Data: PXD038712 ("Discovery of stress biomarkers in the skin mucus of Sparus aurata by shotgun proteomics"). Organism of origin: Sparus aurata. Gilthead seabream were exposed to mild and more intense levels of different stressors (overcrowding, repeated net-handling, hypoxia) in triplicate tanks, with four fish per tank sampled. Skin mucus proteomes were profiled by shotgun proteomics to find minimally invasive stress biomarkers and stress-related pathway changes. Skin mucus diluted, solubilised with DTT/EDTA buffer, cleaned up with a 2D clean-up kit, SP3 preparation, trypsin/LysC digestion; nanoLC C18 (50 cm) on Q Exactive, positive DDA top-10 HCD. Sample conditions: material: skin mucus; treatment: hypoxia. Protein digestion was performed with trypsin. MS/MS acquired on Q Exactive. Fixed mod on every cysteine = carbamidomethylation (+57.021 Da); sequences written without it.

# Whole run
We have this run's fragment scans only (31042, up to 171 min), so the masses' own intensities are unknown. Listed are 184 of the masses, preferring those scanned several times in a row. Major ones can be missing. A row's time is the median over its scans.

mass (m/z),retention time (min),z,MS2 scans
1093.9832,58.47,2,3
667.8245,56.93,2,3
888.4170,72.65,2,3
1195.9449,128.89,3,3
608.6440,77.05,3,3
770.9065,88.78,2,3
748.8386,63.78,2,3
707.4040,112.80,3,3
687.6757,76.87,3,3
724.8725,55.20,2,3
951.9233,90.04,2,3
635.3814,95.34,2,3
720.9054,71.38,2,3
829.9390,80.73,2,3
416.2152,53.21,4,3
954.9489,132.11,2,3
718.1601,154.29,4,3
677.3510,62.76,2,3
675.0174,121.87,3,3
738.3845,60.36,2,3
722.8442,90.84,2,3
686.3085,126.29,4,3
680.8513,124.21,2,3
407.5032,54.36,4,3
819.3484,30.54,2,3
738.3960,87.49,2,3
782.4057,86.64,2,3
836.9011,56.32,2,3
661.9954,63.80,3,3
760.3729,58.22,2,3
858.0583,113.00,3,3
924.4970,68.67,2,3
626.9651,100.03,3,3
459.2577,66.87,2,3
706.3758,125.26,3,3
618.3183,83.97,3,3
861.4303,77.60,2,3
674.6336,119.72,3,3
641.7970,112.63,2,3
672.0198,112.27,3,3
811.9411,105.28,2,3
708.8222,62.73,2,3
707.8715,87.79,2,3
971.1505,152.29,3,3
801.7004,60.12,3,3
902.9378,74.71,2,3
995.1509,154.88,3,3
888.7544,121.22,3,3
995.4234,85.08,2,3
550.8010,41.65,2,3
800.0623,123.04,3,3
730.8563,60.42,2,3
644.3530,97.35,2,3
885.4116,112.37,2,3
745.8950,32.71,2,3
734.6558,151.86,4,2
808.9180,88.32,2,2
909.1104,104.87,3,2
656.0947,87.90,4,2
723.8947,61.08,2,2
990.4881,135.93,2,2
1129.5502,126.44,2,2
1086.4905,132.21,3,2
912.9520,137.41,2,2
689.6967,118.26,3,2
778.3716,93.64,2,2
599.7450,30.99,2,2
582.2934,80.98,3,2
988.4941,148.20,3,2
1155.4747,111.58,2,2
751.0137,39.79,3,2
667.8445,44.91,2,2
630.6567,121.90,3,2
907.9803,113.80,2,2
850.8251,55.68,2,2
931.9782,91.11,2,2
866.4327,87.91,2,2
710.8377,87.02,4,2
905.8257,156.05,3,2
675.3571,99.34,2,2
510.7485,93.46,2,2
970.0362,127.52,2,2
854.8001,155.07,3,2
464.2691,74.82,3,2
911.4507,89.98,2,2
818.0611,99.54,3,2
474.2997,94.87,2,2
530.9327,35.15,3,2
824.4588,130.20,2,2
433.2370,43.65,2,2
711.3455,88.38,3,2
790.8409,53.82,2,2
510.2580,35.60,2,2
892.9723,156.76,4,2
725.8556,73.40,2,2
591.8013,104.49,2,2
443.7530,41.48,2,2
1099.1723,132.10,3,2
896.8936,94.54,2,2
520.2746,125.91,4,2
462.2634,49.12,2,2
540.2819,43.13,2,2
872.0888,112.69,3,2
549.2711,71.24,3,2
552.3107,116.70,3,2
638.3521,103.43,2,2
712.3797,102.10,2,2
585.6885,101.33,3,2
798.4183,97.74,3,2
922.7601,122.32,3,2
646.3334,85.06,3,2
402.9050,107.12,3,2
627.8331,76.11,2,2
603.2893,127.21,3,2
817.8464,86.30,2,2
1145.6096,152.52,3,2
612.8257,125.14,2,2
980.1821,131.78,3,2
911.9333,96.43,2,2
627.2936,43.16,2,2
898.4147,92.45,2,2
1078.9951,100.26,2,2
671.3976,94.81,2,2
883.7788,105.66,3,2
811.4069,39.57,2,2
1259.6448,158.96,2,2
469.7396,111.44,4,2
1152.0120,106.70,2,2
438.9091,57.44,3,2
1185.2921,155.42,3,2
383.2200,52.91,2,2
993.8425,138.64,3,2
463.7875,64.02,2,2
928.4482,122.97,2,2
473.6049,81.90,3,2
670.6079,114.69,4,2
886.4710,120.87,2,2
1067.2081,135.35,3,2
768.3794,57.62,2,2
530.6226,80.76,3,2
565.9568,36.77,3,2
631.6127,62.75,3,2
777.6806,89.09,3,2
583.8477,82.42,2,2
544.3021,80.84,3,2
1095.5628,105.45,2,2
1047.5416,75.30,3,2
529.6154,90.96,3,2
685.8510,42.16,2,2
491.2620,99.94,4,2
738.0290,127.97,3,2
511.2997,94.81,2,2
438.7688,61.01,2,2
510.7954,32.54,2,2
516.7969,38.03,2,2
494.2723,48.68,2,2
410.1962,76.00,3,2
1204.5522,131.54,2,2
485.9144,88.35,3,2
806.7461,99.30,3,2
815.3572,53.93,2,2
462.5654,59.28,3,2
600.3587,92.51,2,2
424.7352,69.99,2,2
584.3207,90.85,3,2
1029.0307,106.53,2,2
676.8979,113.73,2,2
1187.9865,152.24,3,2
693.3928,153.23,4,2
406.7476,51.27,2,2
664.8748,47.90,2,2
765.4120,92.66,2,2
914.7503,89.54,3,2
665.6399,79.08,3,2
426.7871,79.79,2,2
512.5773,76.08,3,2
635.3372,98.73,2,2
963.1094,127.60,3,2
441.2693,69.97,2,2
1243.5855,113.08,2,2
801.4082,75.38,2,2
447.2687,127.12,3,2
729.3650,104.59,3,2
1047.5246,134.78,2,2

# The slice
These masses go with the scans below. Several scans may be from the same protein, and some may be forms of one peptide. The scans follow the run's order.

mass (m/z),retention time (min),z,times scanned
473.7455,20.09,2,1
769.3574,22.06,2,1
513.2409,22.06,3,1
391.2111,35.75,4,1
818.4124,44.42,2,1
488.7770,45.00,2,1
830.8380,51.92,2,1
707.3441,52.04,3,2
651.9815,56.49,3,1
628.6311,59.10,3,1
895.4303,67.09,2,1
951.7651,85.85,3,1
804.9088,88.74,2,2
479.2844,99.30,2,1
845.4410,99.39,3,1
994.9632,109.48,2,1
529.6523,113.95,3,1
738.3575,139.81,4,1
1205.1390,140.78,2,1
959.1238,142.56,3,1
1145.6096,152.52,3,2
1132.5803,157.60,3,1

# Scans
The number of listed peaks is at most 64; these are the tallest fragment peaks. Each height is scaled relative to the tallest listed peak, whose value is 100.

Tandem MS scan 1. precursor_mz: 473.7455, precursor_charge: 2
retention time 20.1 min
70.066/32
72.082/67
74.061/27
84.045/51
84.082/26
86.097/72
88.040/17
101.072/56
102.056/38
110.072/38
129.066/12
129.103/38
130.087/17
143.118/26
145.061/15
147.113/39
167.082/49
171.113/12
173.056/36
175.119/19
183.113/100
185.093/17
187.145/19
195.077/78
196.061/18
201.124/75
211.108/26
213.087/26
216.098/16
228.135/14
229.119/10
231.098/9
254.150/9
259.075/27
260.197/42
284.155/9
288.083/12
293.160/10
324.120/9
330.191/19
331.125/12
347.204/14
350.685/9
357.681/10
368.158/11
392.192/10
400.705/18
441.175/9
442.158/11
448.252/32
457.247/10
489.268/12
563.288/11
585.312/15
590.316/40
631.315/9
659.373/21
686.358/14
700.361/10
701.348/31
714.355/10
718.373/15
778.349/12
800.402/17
Best hit: EVQTNDLK
How sure: almost certain
Fragment matches:
- 147.113: y1 +K
- 260.197: y2 +L
- 489.268: y4 +ND
- 590.316: y5 +T
- 718.373: y6 +Q
- 229.119: b2 +EV
- 129.103: y1-H2O
- 130.087: y1-NH3
- 700.361: y6-H2O
- 701.348: y6-NH3
- 350.685: y6-H2O^2+
- 211.108: b2-H2O
- 102.056: a1
- 201.124: a2
- 331.125: TND internal
- 72.082: imm. V
- 74.061: imm. T
- 84.045: imm. E-H2O
- 84.082: imm. K-NH3
- 86.097: imm. L/I
- 88.040: imm. D
- 101.072: imm. Q

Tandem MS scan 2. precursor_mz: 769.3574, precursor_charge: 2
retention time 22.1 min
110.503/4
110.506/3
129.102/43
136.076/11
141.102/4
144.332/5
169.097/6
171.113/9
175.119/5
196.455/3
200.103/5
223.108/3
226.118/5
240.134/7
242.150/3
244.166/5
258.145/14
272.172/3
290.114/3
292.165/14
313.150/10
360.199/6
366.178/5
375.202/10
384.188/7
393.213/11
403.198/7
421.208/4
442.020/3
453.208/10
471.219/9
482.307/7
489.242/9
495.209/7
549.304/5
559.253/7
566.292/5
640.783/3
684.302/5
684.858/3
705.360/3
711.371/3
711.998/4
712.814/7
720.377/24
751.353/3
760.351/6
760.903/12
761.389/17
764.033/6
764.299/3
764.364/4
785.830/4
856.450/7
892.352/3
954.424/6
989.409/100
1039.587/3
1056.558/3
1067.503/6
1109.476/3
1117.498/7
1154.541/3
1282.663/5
Best hit: IGSYKPQCDEQGR
How sure: almost certain
Fragment matches:
- 175.119: y1 +R
- 360.199: y3 +QG
- 489.242: y4 +E
- 764.299: y6 +CD
- 892.352: y7 +Q
- 989.409: y8 +P
- 495.209: y8^2+
- 1117.498: y9 +K
- 559.253: y9^2+
- 640.783: y10^2+ +Y
- 684.302: y11^2+ +S
- 712.814: y12^2+ +G
- 171.113: b2 +IG
- 258.145: b3 +S
- 421.208: b4 +Y
- 549.304: b5 +K
- 240.134: b3-H2O
- 403.198: b4-H2O
- 393.213: a4
- 760.351: prec-H2O^2+
- 226.118: PQ internal
- 292.165: YK internal
- 136.076: imm. Y

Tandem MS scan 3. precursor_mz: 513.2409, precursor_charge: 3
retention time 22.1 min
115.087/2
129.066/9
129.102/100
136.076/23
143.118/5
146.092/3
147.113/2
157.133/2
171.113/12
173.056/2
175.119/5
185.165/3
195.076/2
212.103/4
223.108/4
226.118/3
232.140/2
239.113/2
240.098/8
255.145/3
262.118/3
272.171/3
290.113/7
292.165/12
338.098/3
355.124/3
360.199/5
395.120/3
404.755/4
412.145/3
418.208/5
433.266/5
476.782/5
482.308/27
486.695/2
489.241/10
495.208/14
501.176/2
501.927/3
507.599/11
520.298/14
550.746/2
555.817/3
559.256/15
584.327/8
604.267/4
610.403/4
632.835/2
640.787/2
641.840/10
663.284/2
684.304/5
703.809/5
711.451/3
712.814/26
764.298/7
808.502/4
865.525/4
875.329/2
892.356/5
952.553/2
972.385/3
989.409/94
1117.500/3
Same neutral mass as scan 2, in a different charge state and at about the same time. Recurring here: scan 2's y7, y8, y8^2+, y9, y9^2+, y10^2+, y11^2+ and y12^2+.
Best hit: IGSYKPQCDEQGR
How sure: almost certain
Fragment matches:
- 175.119: y1 +R
- 232.140: y2 +G
- 360.199: y3 +Q
- 489.241: y4 +E
- 604.267: y5 +D
- 764.298: y6 +C
- 892.356: y7 +Q
- 989.409: y8 +P
- 495.208: y8^2+
- 1117.500: y9 +K
- 559.256: y9^2+
- 640.787: y10^2+ +Y
- 684.304: y11^2+ +S
- 712.814: y12^2+ +G
- 171.113: b2 +IG
- 875.329: y7-NH3
- 972.385: y8-NH3
- 486.695: y8-NH3^2+
- 550.746: y9-NH3^2+
- 703.809: y12-H2O^2+
- 143.118: a2
- 226.118: PQ internal
- 292.165: YK internal
- 501.176: PQCD internal
- 136.076: imm. Y

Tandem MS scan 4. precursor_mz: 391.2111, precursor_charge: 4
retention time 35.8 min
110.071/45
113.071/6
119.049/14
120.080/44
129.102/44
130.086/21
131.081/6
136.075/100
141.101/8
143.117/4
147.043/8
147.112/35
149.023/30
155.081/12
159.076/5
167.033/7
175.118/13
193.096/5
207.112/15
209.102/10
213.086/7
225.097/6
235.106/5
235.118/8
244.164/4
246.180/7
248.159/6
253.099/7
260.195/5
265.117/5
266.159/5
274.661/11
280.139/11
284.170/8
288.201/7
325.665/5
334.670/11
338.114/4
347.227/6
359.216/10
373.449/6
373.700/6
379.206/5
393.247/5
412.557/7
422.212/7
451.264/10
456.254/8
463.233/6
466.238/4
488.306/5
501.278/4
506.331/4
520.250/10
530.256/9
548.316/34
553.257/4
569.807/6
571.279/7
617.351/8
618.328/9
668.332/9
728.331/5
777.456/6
Best hit: APGTPHSHTKPYIR
How sure: almost certain
Fragment matches:
- 175.118: y1 +R
- 288.201: y2 +I
- 451.264: y3 +Y
- 548.316: y4 +P
- 274.661: y4^2+
- 777.456: y6 +TK
- 501.278: y8^2+ +SH
- 569.807: y9^2+ +H
- 618.328: y10^2+ +P
- 412.557: y10^3+
- 373.449: y13^4+ +PGT
- 141.101: a2
- 110.071: imm. H
- 136.075: imm. Y
- 373.700: y13^4+ isotope

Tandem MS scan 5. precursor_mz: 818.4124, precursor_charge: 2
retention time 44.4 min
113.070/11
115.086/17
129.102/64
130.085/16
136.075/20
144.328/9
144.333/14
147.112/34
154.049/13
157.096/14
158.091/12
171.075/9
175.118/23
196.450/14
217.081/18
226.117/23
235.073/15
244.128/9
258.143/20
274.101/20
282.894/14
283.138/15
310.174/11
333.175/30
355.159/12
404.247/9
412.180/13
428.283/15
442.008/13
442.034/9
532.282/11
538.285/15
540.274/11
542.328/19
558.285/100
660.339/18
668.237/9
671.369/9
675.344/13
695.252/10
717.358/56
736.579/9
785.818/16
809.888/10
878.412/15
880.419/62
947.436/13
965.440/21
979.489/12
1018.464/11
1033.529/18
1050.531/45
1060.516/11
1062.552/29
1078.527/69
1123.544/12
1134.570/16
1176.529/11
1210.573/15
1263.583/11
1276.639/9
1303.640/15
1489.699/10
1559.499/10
Best hit: AVRQEYMSLPQGEK
How sure: highly likely
Fragment matches:
- 147.112: y1 +K
- 333.175: y3 +GE
- 558.285: y5 +PQ
- 671.369: y6 +L
- 878.412: b7
- 965.440: b8 +S
- 1078.527: b9 +L
- 1303.640: b11 +PQ
- 1489.699: b13 +GE
- 129.102: y1-H2O
- 130.085: y1-NH3
- 258.143: y2-H2O
- 540.274: y5-H2O
- 947.436: b8-H2O
- 1060.516: b9-H2O
- 1050.531: a9
- 809.888: prec-NH3^2+
- 283.138: PQG internal
- 412.180: PQGE internal
- 136.075: imm. Y

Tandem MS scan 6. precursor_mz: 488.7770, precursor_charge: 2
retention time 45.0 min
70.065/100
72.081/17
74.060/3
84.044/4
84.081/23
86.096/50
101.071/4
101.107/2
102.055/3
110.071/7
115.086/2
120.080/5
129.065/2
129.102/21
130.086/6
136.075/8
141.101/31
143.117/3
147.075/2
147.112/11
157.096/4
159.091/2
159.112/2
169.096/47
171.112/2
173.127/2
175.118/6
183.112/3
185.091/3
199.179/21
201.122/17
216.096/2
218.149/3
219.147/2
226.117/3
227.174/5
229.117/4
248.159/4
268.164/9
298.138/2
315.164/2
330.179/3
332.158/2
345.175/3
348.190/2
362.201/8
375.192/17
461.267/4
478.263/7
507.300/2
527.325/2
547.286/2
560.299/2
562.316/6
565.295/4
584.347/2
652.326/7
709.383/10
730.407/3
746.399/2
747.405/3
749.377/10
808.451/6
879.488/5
Best hit: unidentified

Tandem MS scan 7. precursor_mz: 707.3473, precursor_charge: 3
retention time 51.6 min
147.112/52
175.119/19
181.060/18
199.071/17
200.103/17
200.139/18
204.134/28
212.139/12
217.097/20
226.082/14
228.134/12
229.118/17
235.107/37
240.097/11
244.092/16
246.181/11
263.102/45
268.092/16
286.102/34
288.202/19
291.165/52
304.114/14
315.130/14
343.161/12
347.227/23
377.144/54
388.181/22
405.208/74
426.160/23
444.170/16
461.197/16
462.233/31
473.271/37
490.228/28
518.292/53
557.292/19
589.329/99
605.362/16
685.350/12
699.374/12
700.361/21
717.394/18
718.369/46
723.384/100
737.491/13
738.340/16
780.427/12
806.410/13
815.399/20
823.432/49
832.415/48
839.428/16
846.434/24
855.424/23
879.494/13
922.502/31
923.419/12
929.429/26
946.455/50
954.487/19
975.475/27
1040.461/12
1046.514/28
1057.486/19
Best hit: FDNIKVEEAQNNEALNSGK
How sure: almost certain
Fragment matches:
- 147.112: y1 +K
- 204.134: y2 +G
- 291.165: y3 +S
- 405.208: y4 +N
- 518.292: y5 +L
- 589.329: y6 +A
- 718.369: y7 +E
- 832.415: y8 +N
- 946.455: y9 +N
- 263.102: b2 +FD
- 377.144: b3 +N
- 490.228: b4 +I
- 717.394: b6 +KV
- 846.434: b7 +E
- 975.475: b8 +E
- 1046.514: b9 +A
- 388.181: y4-NH3
- 929.429: y9-NH3
- 1057.486: y10-NH3
- 699.374: b6-H2O
- 700.361: b6-NH3
- 235.107: a2
- 462.233: a4
- 200.103: AQ internal
- 200.139: NI-CO internal
- 226.082: NE-H2O internal
- 228.134: NI internal
- 229.118: VE internal
- 244.092: NE internal
- 315.130: NEA internal
- 343.161: DNI internal

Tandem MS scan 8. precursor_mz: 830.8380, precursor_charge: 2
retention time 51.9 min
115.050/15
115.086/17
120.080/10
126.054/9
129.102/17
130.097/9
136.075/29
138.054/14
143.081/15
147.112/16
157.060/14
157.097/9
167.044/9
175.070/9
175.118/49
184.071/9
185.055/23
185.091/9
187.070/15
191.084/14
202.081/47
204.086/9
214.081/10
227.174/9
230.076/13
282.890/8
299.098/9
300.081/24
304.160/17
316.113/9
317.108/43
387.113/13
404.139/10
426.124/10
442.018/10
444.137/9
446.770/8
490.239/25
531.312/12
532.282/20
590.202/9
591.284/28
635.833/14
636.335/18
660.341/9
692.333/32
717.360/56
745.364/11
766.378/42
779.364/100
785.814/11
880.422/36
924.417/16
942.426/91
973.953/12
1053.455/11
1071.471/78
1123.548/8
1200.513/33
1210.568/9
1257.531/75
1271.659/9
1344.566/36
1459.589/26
Best hit: SNDSGEEYSTTWER
How sure: almost certain
Fragment matches:
- 175.118: y1 +R
- 304.160: y2 +E
- 490.239: y3 +W
- 591.284: y4 +T
- 692.333: y5 +T
- 779.364: y6 +S
- 942.426: y7 +Y
- 1071.471: y8 +E
- 1200.513: y9 +E
- 1257.531: y10 +G
- 1344.566: y11 +S
- 1459.589: y12 +D
- 202.081: b2 +SN
- 317.108: b3 +D
- 404.139: b4 +S
- 590.202: b6 +GE
- 924.417: y7-H2O
- 1053.455: y8-H2O
- 184.071: b2-H2O
- 185.055: b2-NH3
- 299.098: b3-H2O
- 300.081: b3-NH3
- 387.113: b4-NH3
- 444.137: b5-NH3
- 187.070: GE internal
- 230.076: ND internal
- 316.113: GEE internal
- 136.075: imm. Y

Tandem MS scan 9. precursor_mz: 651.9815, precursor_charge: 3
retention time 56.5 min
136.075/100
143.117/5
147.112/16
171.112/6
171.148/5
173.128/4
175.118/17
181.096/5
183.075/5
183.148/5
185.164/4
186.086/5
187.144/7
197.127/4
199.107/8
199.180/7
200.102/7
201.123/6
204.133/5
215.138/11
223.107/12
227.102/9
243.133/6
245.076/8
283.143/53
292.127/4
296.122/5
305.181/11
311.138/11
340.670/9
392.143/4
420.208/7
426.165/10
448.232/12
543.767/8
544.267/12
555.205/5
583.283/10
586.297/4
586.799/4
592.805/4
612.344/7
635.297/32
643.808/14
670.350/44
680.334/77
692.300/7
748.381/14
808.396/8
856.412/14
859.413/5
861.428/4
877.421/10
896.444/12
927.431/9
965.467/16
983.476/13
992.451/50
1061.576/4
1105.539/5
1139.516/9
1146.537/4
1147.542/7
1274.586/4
Best hit: LRVEGDPESYQPGSTYR
How sure: highly likely
Fragment matches:
- 175.118: y1 +R
- 583.283: y5
- 680.334: y6 +P
- 340.670: y6^2+
- 808.396: y7 +Q
- 670.350: b6
- 896.444: b8 +PE
- 983.476: b9 +S
- 1146.537: b10 +Y
- 1274.586: b11 +Q
- 965.467: b9-H2O
- 199.107: PE-CO internal
- 227.102: PE internal
- 292.127: YQ internal
- 136.075: imm. Y
Likely also present: YFDEISQDTGK, 2+, precursor 651.79. Ions: y1 147.112, y2 204.133, y3 305.181, b2 311.138, y4 420.208, b3 426.165, b4 555.205, y6 635.297, y7 748.381, y8 877.421, y9 992.451, y10 1139.516

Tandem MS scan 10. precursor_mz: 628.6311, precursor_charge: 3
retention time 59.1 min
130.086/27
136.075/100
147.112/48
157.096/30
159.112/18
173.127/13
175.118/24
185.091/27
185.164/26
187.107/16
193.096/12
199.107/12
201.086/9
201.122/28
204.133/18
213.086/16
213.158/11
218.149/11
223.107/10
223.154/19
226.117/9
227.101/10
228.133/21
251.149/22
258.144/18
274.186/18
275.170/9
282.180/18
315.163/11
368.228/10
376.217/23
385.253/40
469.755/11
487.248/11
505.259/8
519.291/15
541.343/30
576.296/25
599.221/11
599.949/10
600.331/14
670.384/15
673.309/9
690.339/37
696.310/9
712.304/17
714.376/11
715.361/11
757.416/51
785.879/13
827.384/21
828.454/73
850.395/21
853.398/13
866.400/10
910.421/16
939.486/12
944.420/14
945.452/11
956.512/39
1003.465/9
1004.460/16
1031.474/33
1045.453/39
Best hit: SPELRDEFGYNAETQK
How sure: almost certain
Fragment matches:
- 147.112: y1 +K
- 275.170: y2 +Q
- 376.217: y3 +T
- 505.259: y4 +E
- 576.296: y5 +A
- 690.339: y6 +N
- 853.398: y7 +Y
- 910.421: y8 +G
- 785.879: y13^2+
- 850.395: y14^2+ +E
- 185.091: b2 +SP
- 827.384: b7
- 1031.474: b9 +FG
- 130.086: y1-NH3
- 258.144: y2-NH3
- 487.248: y4-H2O
- 673.309: y6-NH3
- 157.096: a2
- 136.075: imm. Y
Likely also present: LSVQASEGVPIR, 2+, precursor 628.35. Ions: y1 175.118, b2 201.122, y3 385.253, y5 541.343, y6 670.384, b7 715.361, y7 757.416, y8 828.454, y9 956.512

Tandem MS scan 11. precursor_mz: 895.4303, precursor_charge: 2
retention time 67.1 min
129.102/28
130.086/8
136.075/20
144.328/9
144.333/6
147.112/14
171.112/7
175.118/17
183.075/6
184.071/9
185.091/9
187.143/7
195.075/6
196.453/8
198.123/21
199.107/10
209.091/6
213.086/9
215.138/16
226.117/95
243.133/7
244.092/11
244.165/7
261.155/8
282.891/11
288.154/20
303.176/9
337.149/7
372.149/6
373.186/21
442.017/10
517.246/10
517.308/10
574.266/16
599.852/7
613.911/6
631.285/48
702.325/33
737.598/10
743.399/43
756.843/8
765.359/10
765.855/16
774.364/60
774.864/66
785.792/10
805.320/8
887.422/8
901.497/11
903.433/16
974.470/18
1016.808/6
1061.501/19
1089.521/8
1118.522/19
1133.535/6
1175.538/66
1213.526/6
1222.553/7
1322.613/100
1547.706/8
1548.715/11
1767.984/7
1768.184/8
Best hit: LEPQFGGSACPETIQR
How sure: almost certain
Fragment matches:
- 175.118: y1 +R
- 303.176: y2 +Q
- 517.308: y4 +TI
- 743.399: y6 +PE
- 903.433: y7 +C
- 974.470: y8 +A
- 1061.501: y9 +S
- 1118.522: y10 +G
- 1175.538: y11 +G
- 1322.613: y12 +F
- 1547.706: y14 +PQ
- 774.364: y14^2+
- 243.133: b2 +LE
- 887.422: b9
- 765.359: y14-H2O^2+
- 765.855: y14-NH3^2+
- 215.138: a2
- 373.186: PQF internal
- 774.864: y14^2+ isotope
- 1548.715: y14 isotope

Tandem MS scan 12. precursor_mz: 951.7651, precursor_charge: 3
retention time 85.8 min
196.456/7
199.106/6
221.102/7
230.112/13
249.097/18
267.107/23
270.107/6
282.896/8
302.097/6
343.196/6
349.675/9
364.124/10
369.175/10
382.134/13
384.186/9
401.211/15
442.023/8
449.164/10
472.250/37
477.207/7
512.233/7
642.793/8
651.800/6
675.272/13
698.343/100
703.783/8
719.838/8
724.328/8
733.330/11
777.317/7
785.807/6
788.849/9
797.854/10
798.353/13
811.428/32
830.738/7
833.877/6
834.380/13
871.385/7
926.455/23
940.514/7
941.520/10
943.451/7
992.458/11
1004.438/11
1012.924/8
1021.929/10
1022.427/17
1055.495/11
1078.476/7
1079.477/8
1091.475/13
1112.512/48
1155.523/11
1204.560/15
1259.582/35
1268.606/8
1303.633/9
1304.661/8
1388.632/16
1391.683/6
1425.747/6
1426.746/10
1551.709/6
Best hit: EHDIKKDDGTYYEFGEDIPEAPER
How sure: almost certain
Fragment matches:
- 401.211: y3 +PER
- 472.250: y4 +A
- 698.343: y6 +PE
- 349.675: y6^2+
- 811.428: y7 +I
- 926.455: y8 +D
- 1055.495: y9 +E
- 1112.512: y10 +G
- 1259.582: y11 +F
- 1388.632: y12 +E
- 267.107: b2 +EH
- 382.134: b3 +D
- 651.800: b11^2+
- 733.330: b12^2+ +Y
- 797.854: b13^2+ +E
- 871.385: b14^2+ +F
- 1021.929: b17^2+ +GED
- 1078.476: b18^2+ +I
- 384.186: y3-NH3
- 249.097: b2-H2O
- 364.124: b3-H2O
- 477.207: b4-H2O
- 642.793: b11-H2O^2+
- 724.328: b12-H2O^2+
- 788.849: b13-H2O^2+
- 1012.924: b17-H2O^2+
- 302.097: GED internal
- 449.164: FGED internal
- 798.353: b13^2+ isotope
- 1022.427: b17^2+ isotope

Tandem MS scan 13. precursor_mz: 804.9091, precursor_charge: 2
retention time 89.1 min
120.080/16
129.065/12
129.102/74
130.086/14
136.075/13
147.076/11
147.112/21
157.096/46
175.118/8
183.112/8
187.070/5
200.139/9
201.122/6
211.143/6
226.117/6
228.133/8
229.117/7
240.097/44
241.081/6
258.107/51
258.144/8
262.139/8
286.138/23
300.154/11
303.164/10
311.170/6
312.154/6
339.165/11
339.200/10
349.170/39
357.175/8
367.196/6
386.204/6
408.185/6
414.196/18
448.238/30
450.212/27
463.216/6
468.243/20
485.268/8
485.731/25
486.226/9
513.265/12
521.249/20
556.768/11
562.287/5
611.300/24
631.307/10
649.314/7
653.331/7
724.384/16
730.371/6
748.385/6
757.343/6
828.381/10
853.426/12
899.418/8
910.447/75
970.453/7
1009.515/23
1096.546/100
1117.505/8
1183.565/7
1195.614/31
Best hit: GVEQVSVGELYVSDK
How sure: almost certain
Fragment matches:
- 147.112: y1 +K
- 262.139: y2 +D
- 349.170: y3 +S
- 448.238: y4 +V
- 611.300: y5 +Y
- 724.384: y6 +L
- 853.426: y7 +E
- 910.447: y8 +G
- 1009.515: y9 +V
- 1096.546: y10 +S
- 1195.614: y11 +V
- 157.096: b2 +GV
- 286.138: b3 +E
- 414.196: b4 +Q
- 513.265: b5 +V
- 130.086: y1-NH3
- 653.331: y12-H2O^2+
- 129.102: a2
- 258.144: a3
- 386.204: a4
- 485.268: a5
- 187.070: GE internal
- 200.139: QV-CO internal
- 201.122: VE-CO internal
- 228.133: QV internal
- 229.117: VE internal
- 240.097: EQ-H2O internal
- 258.107: EQ internal
- 300.154: GEL internal
- 339.165: VEQ-H2O internal
- 357.175: VEQ internal
- 463.216: GELY internal
- 136.075: imm. Y

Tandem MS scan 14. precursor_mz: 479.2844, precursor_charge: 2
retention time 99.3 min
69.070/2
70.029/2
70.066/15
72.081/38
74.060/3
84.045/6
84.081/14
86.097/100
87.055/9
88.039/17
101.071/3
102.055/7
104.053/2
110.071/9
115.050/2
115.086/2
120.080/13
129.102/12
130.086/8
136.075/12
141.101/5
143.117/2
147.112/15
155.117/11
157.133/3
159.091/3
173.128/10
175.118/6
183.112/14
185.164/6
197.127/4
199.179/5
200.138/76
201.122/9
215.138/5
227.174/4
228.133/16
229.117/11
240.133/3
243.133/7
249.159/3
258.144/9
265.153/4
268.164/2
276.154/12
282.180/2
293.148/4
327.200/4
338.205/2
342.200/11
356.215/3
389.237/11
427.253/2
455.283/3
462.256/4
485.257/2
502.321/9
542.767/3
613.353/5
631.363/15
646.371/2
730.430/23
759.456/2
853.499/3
Best hit: NLVELLEK
How sure: almost certain
Fragment matches:
- 147.112: y1 +K
- 276.154: y2 +E
- 389.237: y3 +L
- 502.321: y4 +L
- 631.363: y5 +E
- 730.430: y6 +V
- 228.133: b2 +NL
- 327.200: b3 +V
- 129.102: y1-H2O
- 130.086: y1-NH3
- 258.144: y2-H2O
- 613.353: y5-H2O
- 87.055: a1
- 200.138: a2
- 199.179: LL-CO internal
- 201.122: VE-CO internal
- 215.138: EL-CO internal
- 227.174: LL internal
- 229.117: VE internal
- 243.133: EL internal
- 338.205: ELL-H2O internal
- 342.200: LVE internal
- 356.215: ELL internal
- 455.283: LVEL internal
- 485.257: ELLE internal
- 72.081: imm. V
- 84.045: imm. E-H2O
- 84.081: imm. K-NH3
- 86.097: imm. L/I
- 102.055: imm. E

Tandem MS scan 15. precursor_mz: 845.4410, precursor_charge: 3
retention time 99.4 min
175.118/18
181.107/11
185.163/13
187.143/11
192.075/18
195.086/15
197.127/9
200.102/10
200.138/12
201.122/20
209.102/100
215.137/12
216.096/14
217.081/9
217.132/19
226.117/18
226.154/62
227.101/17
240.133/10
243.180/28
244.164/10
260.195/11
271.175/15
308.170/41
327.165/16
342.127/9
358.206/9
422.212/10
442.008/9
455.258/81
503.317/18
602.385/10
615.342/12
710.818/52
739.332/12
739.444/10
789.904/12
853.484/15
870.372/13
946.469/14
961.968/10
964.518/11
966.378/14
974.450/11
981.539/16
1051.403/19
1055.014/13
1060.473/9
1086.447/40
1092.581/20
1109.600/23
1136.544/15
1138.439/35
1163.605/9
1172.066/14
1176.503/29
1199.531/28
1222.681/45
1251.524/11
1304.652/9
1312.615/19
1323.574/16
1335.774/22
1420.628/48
Best hit: AHVNTSEMTDIIIQQNHVGSVIK
How sure: almost certain
Fragment matches:
- 260.195: y2 +IK
- 503.317: y5 +GSV
- 602.385: y6 +V
- 739.444: y7 +H
- 853.484: y8 +N
- 981.539: y9 +Q
- 1109.600: y10 +Q
- 1222.681: y11 +I
- 1335.774: y12 +I
- 1163.605: y21^2+
- 209.102: b2 +AH
- 308.170: b3 +V
- 422.212: b4 +N
- 739.332: b7 +TSE
- 870.372: b8 +M
- 1086.447: b10 +TD
- 1199.531: b11 +I
- 1312.615: b12 +I
- 215.137: y4-NH3^2+
- 964.518: y9-NH3
- 1092.581: y10-NH3
- 181.107: a2

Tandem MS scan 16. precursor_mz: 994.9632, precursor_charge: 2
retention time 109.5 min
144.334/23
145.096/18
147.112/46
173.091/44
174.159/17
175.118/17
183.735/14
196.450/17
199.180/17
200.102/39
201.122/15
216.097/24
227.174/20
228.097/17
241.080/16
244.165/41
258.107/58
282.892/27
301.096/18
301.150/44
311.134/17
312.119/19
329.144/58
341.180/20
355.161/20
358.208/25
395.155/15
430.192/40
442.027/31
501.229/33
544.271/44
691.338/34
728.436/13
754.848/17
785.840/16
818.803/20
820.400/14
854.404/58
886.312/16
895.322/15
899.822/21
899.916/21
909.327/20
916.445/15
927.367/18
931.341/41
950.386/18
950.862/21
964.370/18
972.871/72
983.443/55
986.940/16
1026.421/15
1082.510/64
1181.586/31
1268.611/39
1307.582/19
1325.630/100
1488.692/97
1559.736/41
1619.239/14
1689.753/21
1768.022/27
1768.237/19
Best hit: TAQEAYGSVVEYFGENPK
How sure: almost certain
Fragment matches:
- 147.112: y1 +K
- 244.165: y2 +P
- 358.208: y3 +N
- 544.271: y5 +GE
- 691.338: y6 +F
- 854.404: y7 +Y
- 983.443: y8 +E
- 1082.510: y9 +V
- 1181.586: y10 +V
- 1268.611: y11 +S
- 1325.630: y12 +G
- 1488.692: y13 +Y
- 1559.736: y14 +A
- 173.091: b2 +TA
- 301.150: b3 +Q
- 430.192: b4 +E
- 501.229: b5 +A
- 341.180: y3-NH3
- 899.916: y16-H2O^2+
- 145.096: a2
- 200.102: AQ internal
- 258.107: QE internal
- 311.134: AQE-H2O internal
- 329.144: AQE internal

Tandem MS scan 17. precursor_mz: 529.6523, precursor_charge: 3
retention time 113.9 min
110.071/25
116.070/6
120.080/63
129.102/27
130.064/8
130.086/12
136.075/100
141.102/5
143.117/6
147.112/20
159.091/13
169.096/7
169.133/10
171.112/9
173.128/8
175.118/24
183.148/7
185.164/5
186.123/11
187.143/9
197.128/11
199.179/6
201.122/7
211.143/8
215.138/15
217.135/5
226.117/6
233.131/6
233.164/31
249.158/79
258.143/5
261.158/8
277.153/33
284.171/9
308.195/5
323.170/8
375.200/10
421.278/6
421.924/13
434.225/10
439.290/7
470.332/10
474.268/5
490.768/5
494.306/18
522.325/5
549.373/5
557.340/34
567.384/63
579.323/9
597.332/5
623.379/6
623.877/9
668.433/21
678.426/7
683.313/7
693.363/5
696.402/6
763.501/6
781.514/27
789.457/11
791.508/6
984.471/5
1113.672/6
Best hit: FINVPPQIALPLHK
How sure: almost certain
Fragment matches:
- 147.112: y1 +K
- 284.171: y2 +H
- 494.306: y4 +PL
- 678.426: y6 +AL
- 791.508: y7 +I
- 1113.672: y10 +PPQ
- 557.340: y10^2+
- 261.158: b2 +FI
- 375.200: b3 +N
- 474.268: b4 +V
- 129.102: y1-H2O
- 130.086: y1-NH3
- 233.164: a2
- 323.170: PPQ internal
- 110.071: imm. H
- 120.080: imm. F

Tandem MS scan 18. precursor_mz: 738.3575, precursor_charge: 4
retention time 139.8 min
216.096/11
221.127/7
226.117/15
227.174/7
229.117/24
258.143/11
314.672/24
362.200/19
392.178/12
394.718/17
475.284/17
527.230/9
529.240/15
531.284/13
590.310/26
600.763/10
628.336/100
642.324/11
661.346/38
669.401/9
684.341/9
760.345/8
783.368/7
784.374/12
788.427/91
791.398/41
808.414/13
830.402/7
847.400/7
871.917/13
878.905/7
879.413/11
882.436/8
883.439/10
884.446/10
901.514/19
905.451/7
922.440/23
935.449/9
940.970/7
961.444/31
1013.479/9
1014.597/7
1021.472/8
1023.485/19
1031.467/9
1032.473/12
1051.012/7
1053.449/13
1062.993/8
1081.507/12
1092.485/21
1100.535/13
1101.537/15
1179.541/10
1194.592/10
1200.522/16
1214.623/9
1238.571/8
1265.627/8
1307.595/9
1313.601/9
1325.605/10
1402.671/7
Best hit: ALTNHFYNMVQTQHALGDTFADLSQK
How sure: almost certain
Fragment matches:
- 362.200: y3 +SQK
- 475.284: y4 +L
- 590.310: y5 +D
- 661.346: y6 +A
- 808.414: y7 +F
- 1081.507: y10 +GDT
- 1194.592: y11 +L
- 1265.627: y12 +A
- 684.341: b6
- 847.400: b7 +Y
- 961.444: b8 +N
- 1092.485: b9 +M
- 878.905: b15^2+
- 935.449: b16^2+ +L
- 1021.472: b18^2+ +GD
- 1238.571: b22^2+
- 258.143: y2-NH3
- 871.917: y16-NH3^2+
- 1062.993: b19-H2O^2+
- 879.413: b15^2+ isotope

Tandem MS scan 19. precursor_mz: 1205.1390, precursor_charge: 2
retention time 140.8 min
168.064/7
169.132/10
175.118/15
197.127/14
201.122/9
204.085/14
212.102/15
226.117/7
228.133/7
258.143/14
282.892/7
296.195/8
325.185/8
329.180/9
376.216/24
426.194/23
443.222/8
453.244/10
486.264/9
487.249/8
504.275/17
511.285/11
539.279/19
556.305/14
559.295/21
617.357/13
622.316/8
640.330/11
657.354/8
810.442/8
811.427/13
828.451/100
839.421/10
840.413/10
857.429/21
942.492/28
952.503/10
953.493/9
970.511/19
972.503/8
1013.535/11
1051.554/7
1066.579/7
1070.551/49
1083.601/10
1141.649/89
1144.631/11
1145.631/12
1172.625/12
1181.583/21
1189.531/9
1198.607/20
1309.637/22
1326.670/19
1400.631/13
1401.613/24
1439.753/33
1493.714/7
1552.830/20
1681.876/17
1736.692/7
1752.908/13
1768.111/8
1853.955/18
Best hit: SGLANLTAELLQQGANPNLQTQK
How sure: almost certain
Fragment matches:
- 376.216: y3 +TQK
- 504.275: y4 +Q
- 617.357: y5 +L
- 828.451: y7 +PN
- 942.492: y8 +N
- 1013.535: y9 +A
- 1070.551: y10 +G
- 1198.607: y11 +Q
- 1326.670: y12 +Q
- 1439.753: y13 +L
- 1552.830: y14 +L
- 1681.876: y15 +E
- 1752.908: y16 +A
- 1853.955: y17 +T
- 258.143: b3 +SGL
- 329.180: b4 +A
- 443.222: b5 +N
- 556.305: b6 +L
- 657.354: b7 +T
- 857.429: b9 +AE
- 970.511: b10 +L
- 1083.601: b11 +L
- 486.264: y4-H2O
- 487.249: y4-NH3
- 810.442: y7-H2O
- 811.427: y7-NH3
- 1181.583: y11-NH3
- 1309.637: y12-NH3
- 426.194: b5-NH3
- 539.279: b6-NH3
- 640.330: b7-NH3
- 839.421: b9-H2O
- 952.503: b10-H2O
- 953.493: b10-NH3
- 1066.579: b11-NH3
- 212.102: NP internal
- 228.133: NL internal
- 325.185: PNL internal
- 453.244: PNLQ internal

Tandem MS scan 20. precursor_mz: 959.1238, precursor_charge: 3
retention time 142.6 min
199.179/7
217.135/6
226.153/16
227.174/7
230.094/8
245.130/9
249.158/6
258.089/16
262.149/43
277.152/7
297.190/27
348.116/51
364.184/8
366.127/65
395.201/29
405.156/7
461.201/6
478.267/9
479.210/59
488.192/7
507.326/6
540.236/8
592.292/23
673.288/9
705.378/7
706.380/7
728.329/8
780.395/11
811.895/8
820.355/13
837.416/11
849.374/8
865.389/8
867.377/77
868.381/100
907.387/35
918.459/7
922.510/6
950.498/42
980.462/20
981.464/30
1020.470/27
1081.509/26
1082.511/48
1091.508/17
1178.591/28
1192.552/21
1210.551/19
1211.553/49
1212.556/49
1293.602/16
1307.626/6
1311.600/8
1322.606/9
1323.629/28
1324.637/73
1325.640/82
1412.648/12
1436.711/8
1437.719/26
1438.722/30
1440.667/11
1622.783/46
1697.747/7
Best hit: IMLITHMQDLQ[Deamidated]EVTQDLHYENFR
How sure: less likely
Fragment matches:
- 728.329: y5
- 865.389: y6 +H
- 1322.606: y10
- 245.130: b2 +IM
- 1325.640: b11
- 950.498: b8-H2O
- 1178.591: b10-H2O
- 1307.626: b11-H2O
- 1211.553: b20-H2O^2+
- 217.135: a2

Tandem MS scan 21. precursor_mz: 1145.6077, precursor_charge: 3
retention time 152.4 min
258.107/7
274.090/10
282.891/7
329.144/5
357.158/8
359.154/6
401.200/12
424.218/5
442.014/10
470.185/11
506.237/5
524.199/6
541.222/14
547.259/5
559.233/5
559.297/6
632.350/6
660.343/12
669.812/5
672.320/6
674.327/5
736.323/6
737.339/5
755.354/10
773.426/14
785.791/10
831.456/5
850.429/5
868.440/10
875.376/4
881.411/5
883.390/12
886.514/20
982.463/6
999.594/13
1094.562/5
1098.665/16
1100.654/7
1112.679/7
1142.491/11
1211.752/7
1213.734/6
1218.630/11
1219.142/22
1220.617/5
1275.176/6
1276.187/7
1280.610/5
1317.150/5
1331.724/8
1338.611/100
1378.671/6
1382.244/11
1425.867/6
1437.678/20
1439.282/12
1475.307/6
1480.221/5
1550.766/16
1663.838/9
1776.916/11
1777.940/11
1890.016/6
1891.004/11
Best hit: ETEQALTLLPSGPHAILLLVPVCVFTEMEAR
How sure: almost certain
Fragment matches:
- 506.237: y4
- 736.323: y6 +TE
- 883.390: y7 +F
- 982.463: y8 +V
- 1142.491: y9 +C
- 1338.611: y11 +PV
- 669.812: y11^2+
- 1437.678: y12 +V
- 1550.766: y13 +L
- 1663.838: y14 +L
- 1776.916: y15 +L
- 1890.016: y16 +I
- 1218.630: y22^2+
- 1275.176: y23^2+ +L
- 1331.724: y24^2+ +L
- 1382.244: y25^2+ +T
- 559.233: b5
- 672.320: b6 +L
- 470.185: b4-H2O
- 541.222: b5-H2O
- 755.354: b7-H2O
- 868.440: b8-H2O
- 258.107: EQ internal
- 329.144: EQA internal
- 357.158: PVC internal
- 359.154: TEQ internal
- 547.259: PSGPHA internal
- 1219.142: y22^2+ isotope
- 1891.004: y16 isotope

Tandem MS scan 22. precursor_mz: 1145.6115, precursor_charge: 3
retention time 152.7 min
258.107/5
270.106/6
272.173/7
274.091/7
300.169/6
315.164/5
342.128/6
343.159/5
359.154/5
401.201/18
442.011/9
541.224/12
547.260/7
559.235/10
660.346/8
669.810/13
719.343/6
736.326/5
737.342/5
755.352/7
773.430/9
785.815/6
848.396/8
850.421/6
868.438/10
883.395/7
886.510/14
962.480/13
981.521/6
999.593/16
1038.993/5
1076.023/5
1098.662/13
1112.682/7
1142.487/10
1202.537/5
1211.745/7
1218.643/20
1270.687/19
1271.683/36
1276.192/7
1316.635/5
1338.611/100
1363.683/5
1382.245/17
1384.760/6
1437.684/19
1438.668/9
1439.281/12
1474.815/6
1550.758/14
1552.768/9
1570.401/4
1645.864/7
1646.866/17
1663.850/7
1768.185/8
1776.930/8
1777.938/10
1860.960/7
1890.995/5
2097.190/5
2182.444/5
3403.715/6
The same precursor as scan 21 and at about the same time. The peaks in common include that scan's y11, y11^2+, y12, y13, y14, y15, y22^2+ and y25^2+.
Best hit: ETEQALTLLPSGPHAILLLVPVCVFTEMEAR
How sure: highly likely
Fragment matches:
- 736.326: y6
- 883.395: y7 +F
- 1142.487: y9 +CV
- 1338.611: y11 +PV
- 669.810: y11^2+
- 1437.684: y12 +V
- 719.343: y12^2+
- 1550.758: y13 +L
- 1663.850: y14 +L
- 1776.930: y15 +L
- 1218.643: y22^2+
- 1382.245: y25^2+ +TLL
- 559.235: b5
- 2097.190: b20
- 342.128: b3-H2O
- 541.224: b5-H2O
- 755.352: b7-H2O
- 868.438: b8-H2O
- 981.521: b9-H2O
- 258.107: EQ internal
- 359.154: TEQ internal
- 547.260: PSGPHA internal
- 1777.938: y15 isotope

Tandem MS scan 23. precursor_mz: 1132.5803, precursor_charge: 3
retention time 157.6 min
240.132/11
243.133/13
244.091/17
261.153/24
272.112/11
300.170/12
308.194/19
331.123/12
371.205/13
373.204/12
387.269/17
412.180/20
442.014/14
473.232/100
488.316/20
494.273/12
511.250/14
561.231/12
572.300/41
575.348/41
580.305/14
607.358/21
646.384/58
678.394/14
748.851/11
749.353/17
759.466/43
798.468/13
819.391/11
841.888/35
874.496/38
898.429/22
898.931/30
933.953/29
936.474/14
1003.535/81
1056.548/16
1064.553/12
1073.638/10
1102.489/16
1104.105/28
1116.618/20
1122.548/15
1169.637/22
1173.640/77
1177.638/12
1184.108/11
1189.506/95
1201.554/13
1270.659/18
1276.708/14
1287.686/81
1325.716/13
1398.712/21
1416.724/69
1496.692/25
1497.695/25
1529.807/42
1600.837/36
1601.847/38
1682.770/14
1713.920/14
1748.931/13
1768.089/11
Best hit: GADMSVVNDKGDPPLWLALENGLEDIASTLVR
How sure: almost certain
Fragment matches:
- 387.269: y3 +LVR
- 488.316: y4 +T
- 575.348: y5 +S
- 646.384: y6 +A
- 759.466: y7 +I
- 874.496: y8 +D
- 1003.535: y9 +E
- 1116.618: y10 +L
- 1173.640: y11 +G
- 1287.686: y12 +N
- 1416.724: y13 +E
- 1529.807: y14 +L
- 1600.837: y15 +A
- 1713.920: y16 +L
- 1104.105: y20^2+
- 244.091: b3 +GAD
- 561.231: b6 +MSV
- 1189.506: b12
- 1496.692: b15 +PPL
- 748.851: b15^2+
- 1682.770: b16 +W
- 841.888: b16^2+
- 898.429: b17^2+ +L
- 933.953: b18^2+ +A
- 1270.659: y12-NH3
- 1398.712: y13-H2O
- 243.133: LE internal
- 300.170: LW internal
- 308.194: PPL internal
- 371.205: WLA internal
- 373.204: IAST internal
- 494.273: PPLW internal
- 607.358: PPLWL internal
- 678.394: PPLWLA internal
- 749.353: b15^2+ isotope
- 898.931: b17^2+ isotope
- 1497.695: b15 isotope
- 1601.847: y15 isotope

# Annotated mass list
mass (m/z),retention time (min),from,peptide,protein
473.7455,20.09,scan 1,EVQTNDLK,RPS3A
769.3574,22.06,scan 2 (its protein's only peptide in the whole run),IGSYKPQCDEQGR,cd74a (rests on one peptide)
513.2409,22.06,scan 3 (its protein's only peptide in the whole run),IGSYKPQCDEQGR,cd74a (rests on one peptide)
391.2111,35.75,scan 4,APGTPHSHTKPYIR,RPL18
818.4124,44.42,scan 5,AVRQEYMSLPQGEK,Glutamine synthetase (A0A671YVC0)
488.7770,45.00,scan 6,unlabelled,-
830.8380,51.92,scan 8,SNDSGEEYSTTWER,Uncharacterized LOC115588455 (A0A671TVD5)
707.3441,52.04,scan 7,FDNIKVEEAQNNEALNSGK,"Keratin, type I cytoskeletal 18-like (A0A671WW90) (or a close relative)"
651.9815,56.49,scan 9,LRVEGDPESYQPGSTYR,SPON1
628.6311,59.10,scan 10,SPELRDEFGYNAETQK,ARFIP2
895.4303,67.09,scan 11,LEPQFGGSACPETIQR,SPON1
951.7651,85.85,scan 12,EHDIKKDDGTYYEFGEDIPEAPER,NARS1
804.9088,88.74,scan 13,GVEQVSVGELYVSDK,NARS1
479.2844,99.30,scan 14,NLVELLEK,Uncharacterized LOC115588455 (A0A671TVD5)
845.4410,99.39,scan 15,AHVNTSEMTDIIIQQNHVGSVIK,BCCIP
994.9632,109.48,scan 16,TAQEAYGSVVEYFGENPK,FMNL1
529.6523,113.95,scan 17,FINVPPQIALPLHK,BCCIP
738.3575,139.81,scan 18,ALTNHFYNMVQTQHALGDTFADLSQK,ARFIP2
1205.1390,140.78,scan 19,SGLANLTAELLQQGANPNLQTQK,ANKFY1
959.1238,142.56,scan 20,IMLITHMQDLQ[Deamidated]EVTQDLHYENFR (only a guess),"SEPTIN2, if the peptide is right"
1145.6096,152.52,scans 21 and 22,ETEQALTLLPSGPHAILLLVPVCVFTEMEAR,Uncharacterized LOC115588455 (A0A671TVD5)
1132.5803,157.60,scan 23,GADMSVVNDKGDPPLWLALENGLEDIASTLVR,ANKFY1

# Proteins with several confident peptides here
- Scans 8, 14, 21 and 22: 3 peptides of Uncharacterized LOC115588455 (LOC115588455, A0A671TVD5). These scans cover residues 85-115, 249-262 and 574-581 of its 977 residues.
- Scans 9 and 11: 2 peptides of Spondin-1 (SPON1, A0A671UFC6). These scans cover residues 59-75 and 691-706 of its 812 residues.
- Scans 10 and 18: 2 peptides of ADP-ribosylation factor interacting protein 2b (ARFIP2, A0A671WJQ3). These scans cover residues 190-231 of its 382 residues.
- Scans 12 and 13: 2 peptides of Asparagine--tRNA ligase, cytoplasmic (NARS1, A0A671V3Q9). These scans cover residues 8-22 and 413-436 of its 559 residues.
- Scans 15 and 17: 2 peptides of Protein BCCIP homolog (BCCIP, A0A671Y4L9). These scans cover residues 95-117 and 193-206 of its 321 residues.
- Scans 19 and 23: 2 peptides of Ankyrin repeat and FYVE domain containing 1 (ANKFY1, A0A671U098). These scans cover residues 508-530 and 676-707 of its 1167 residues.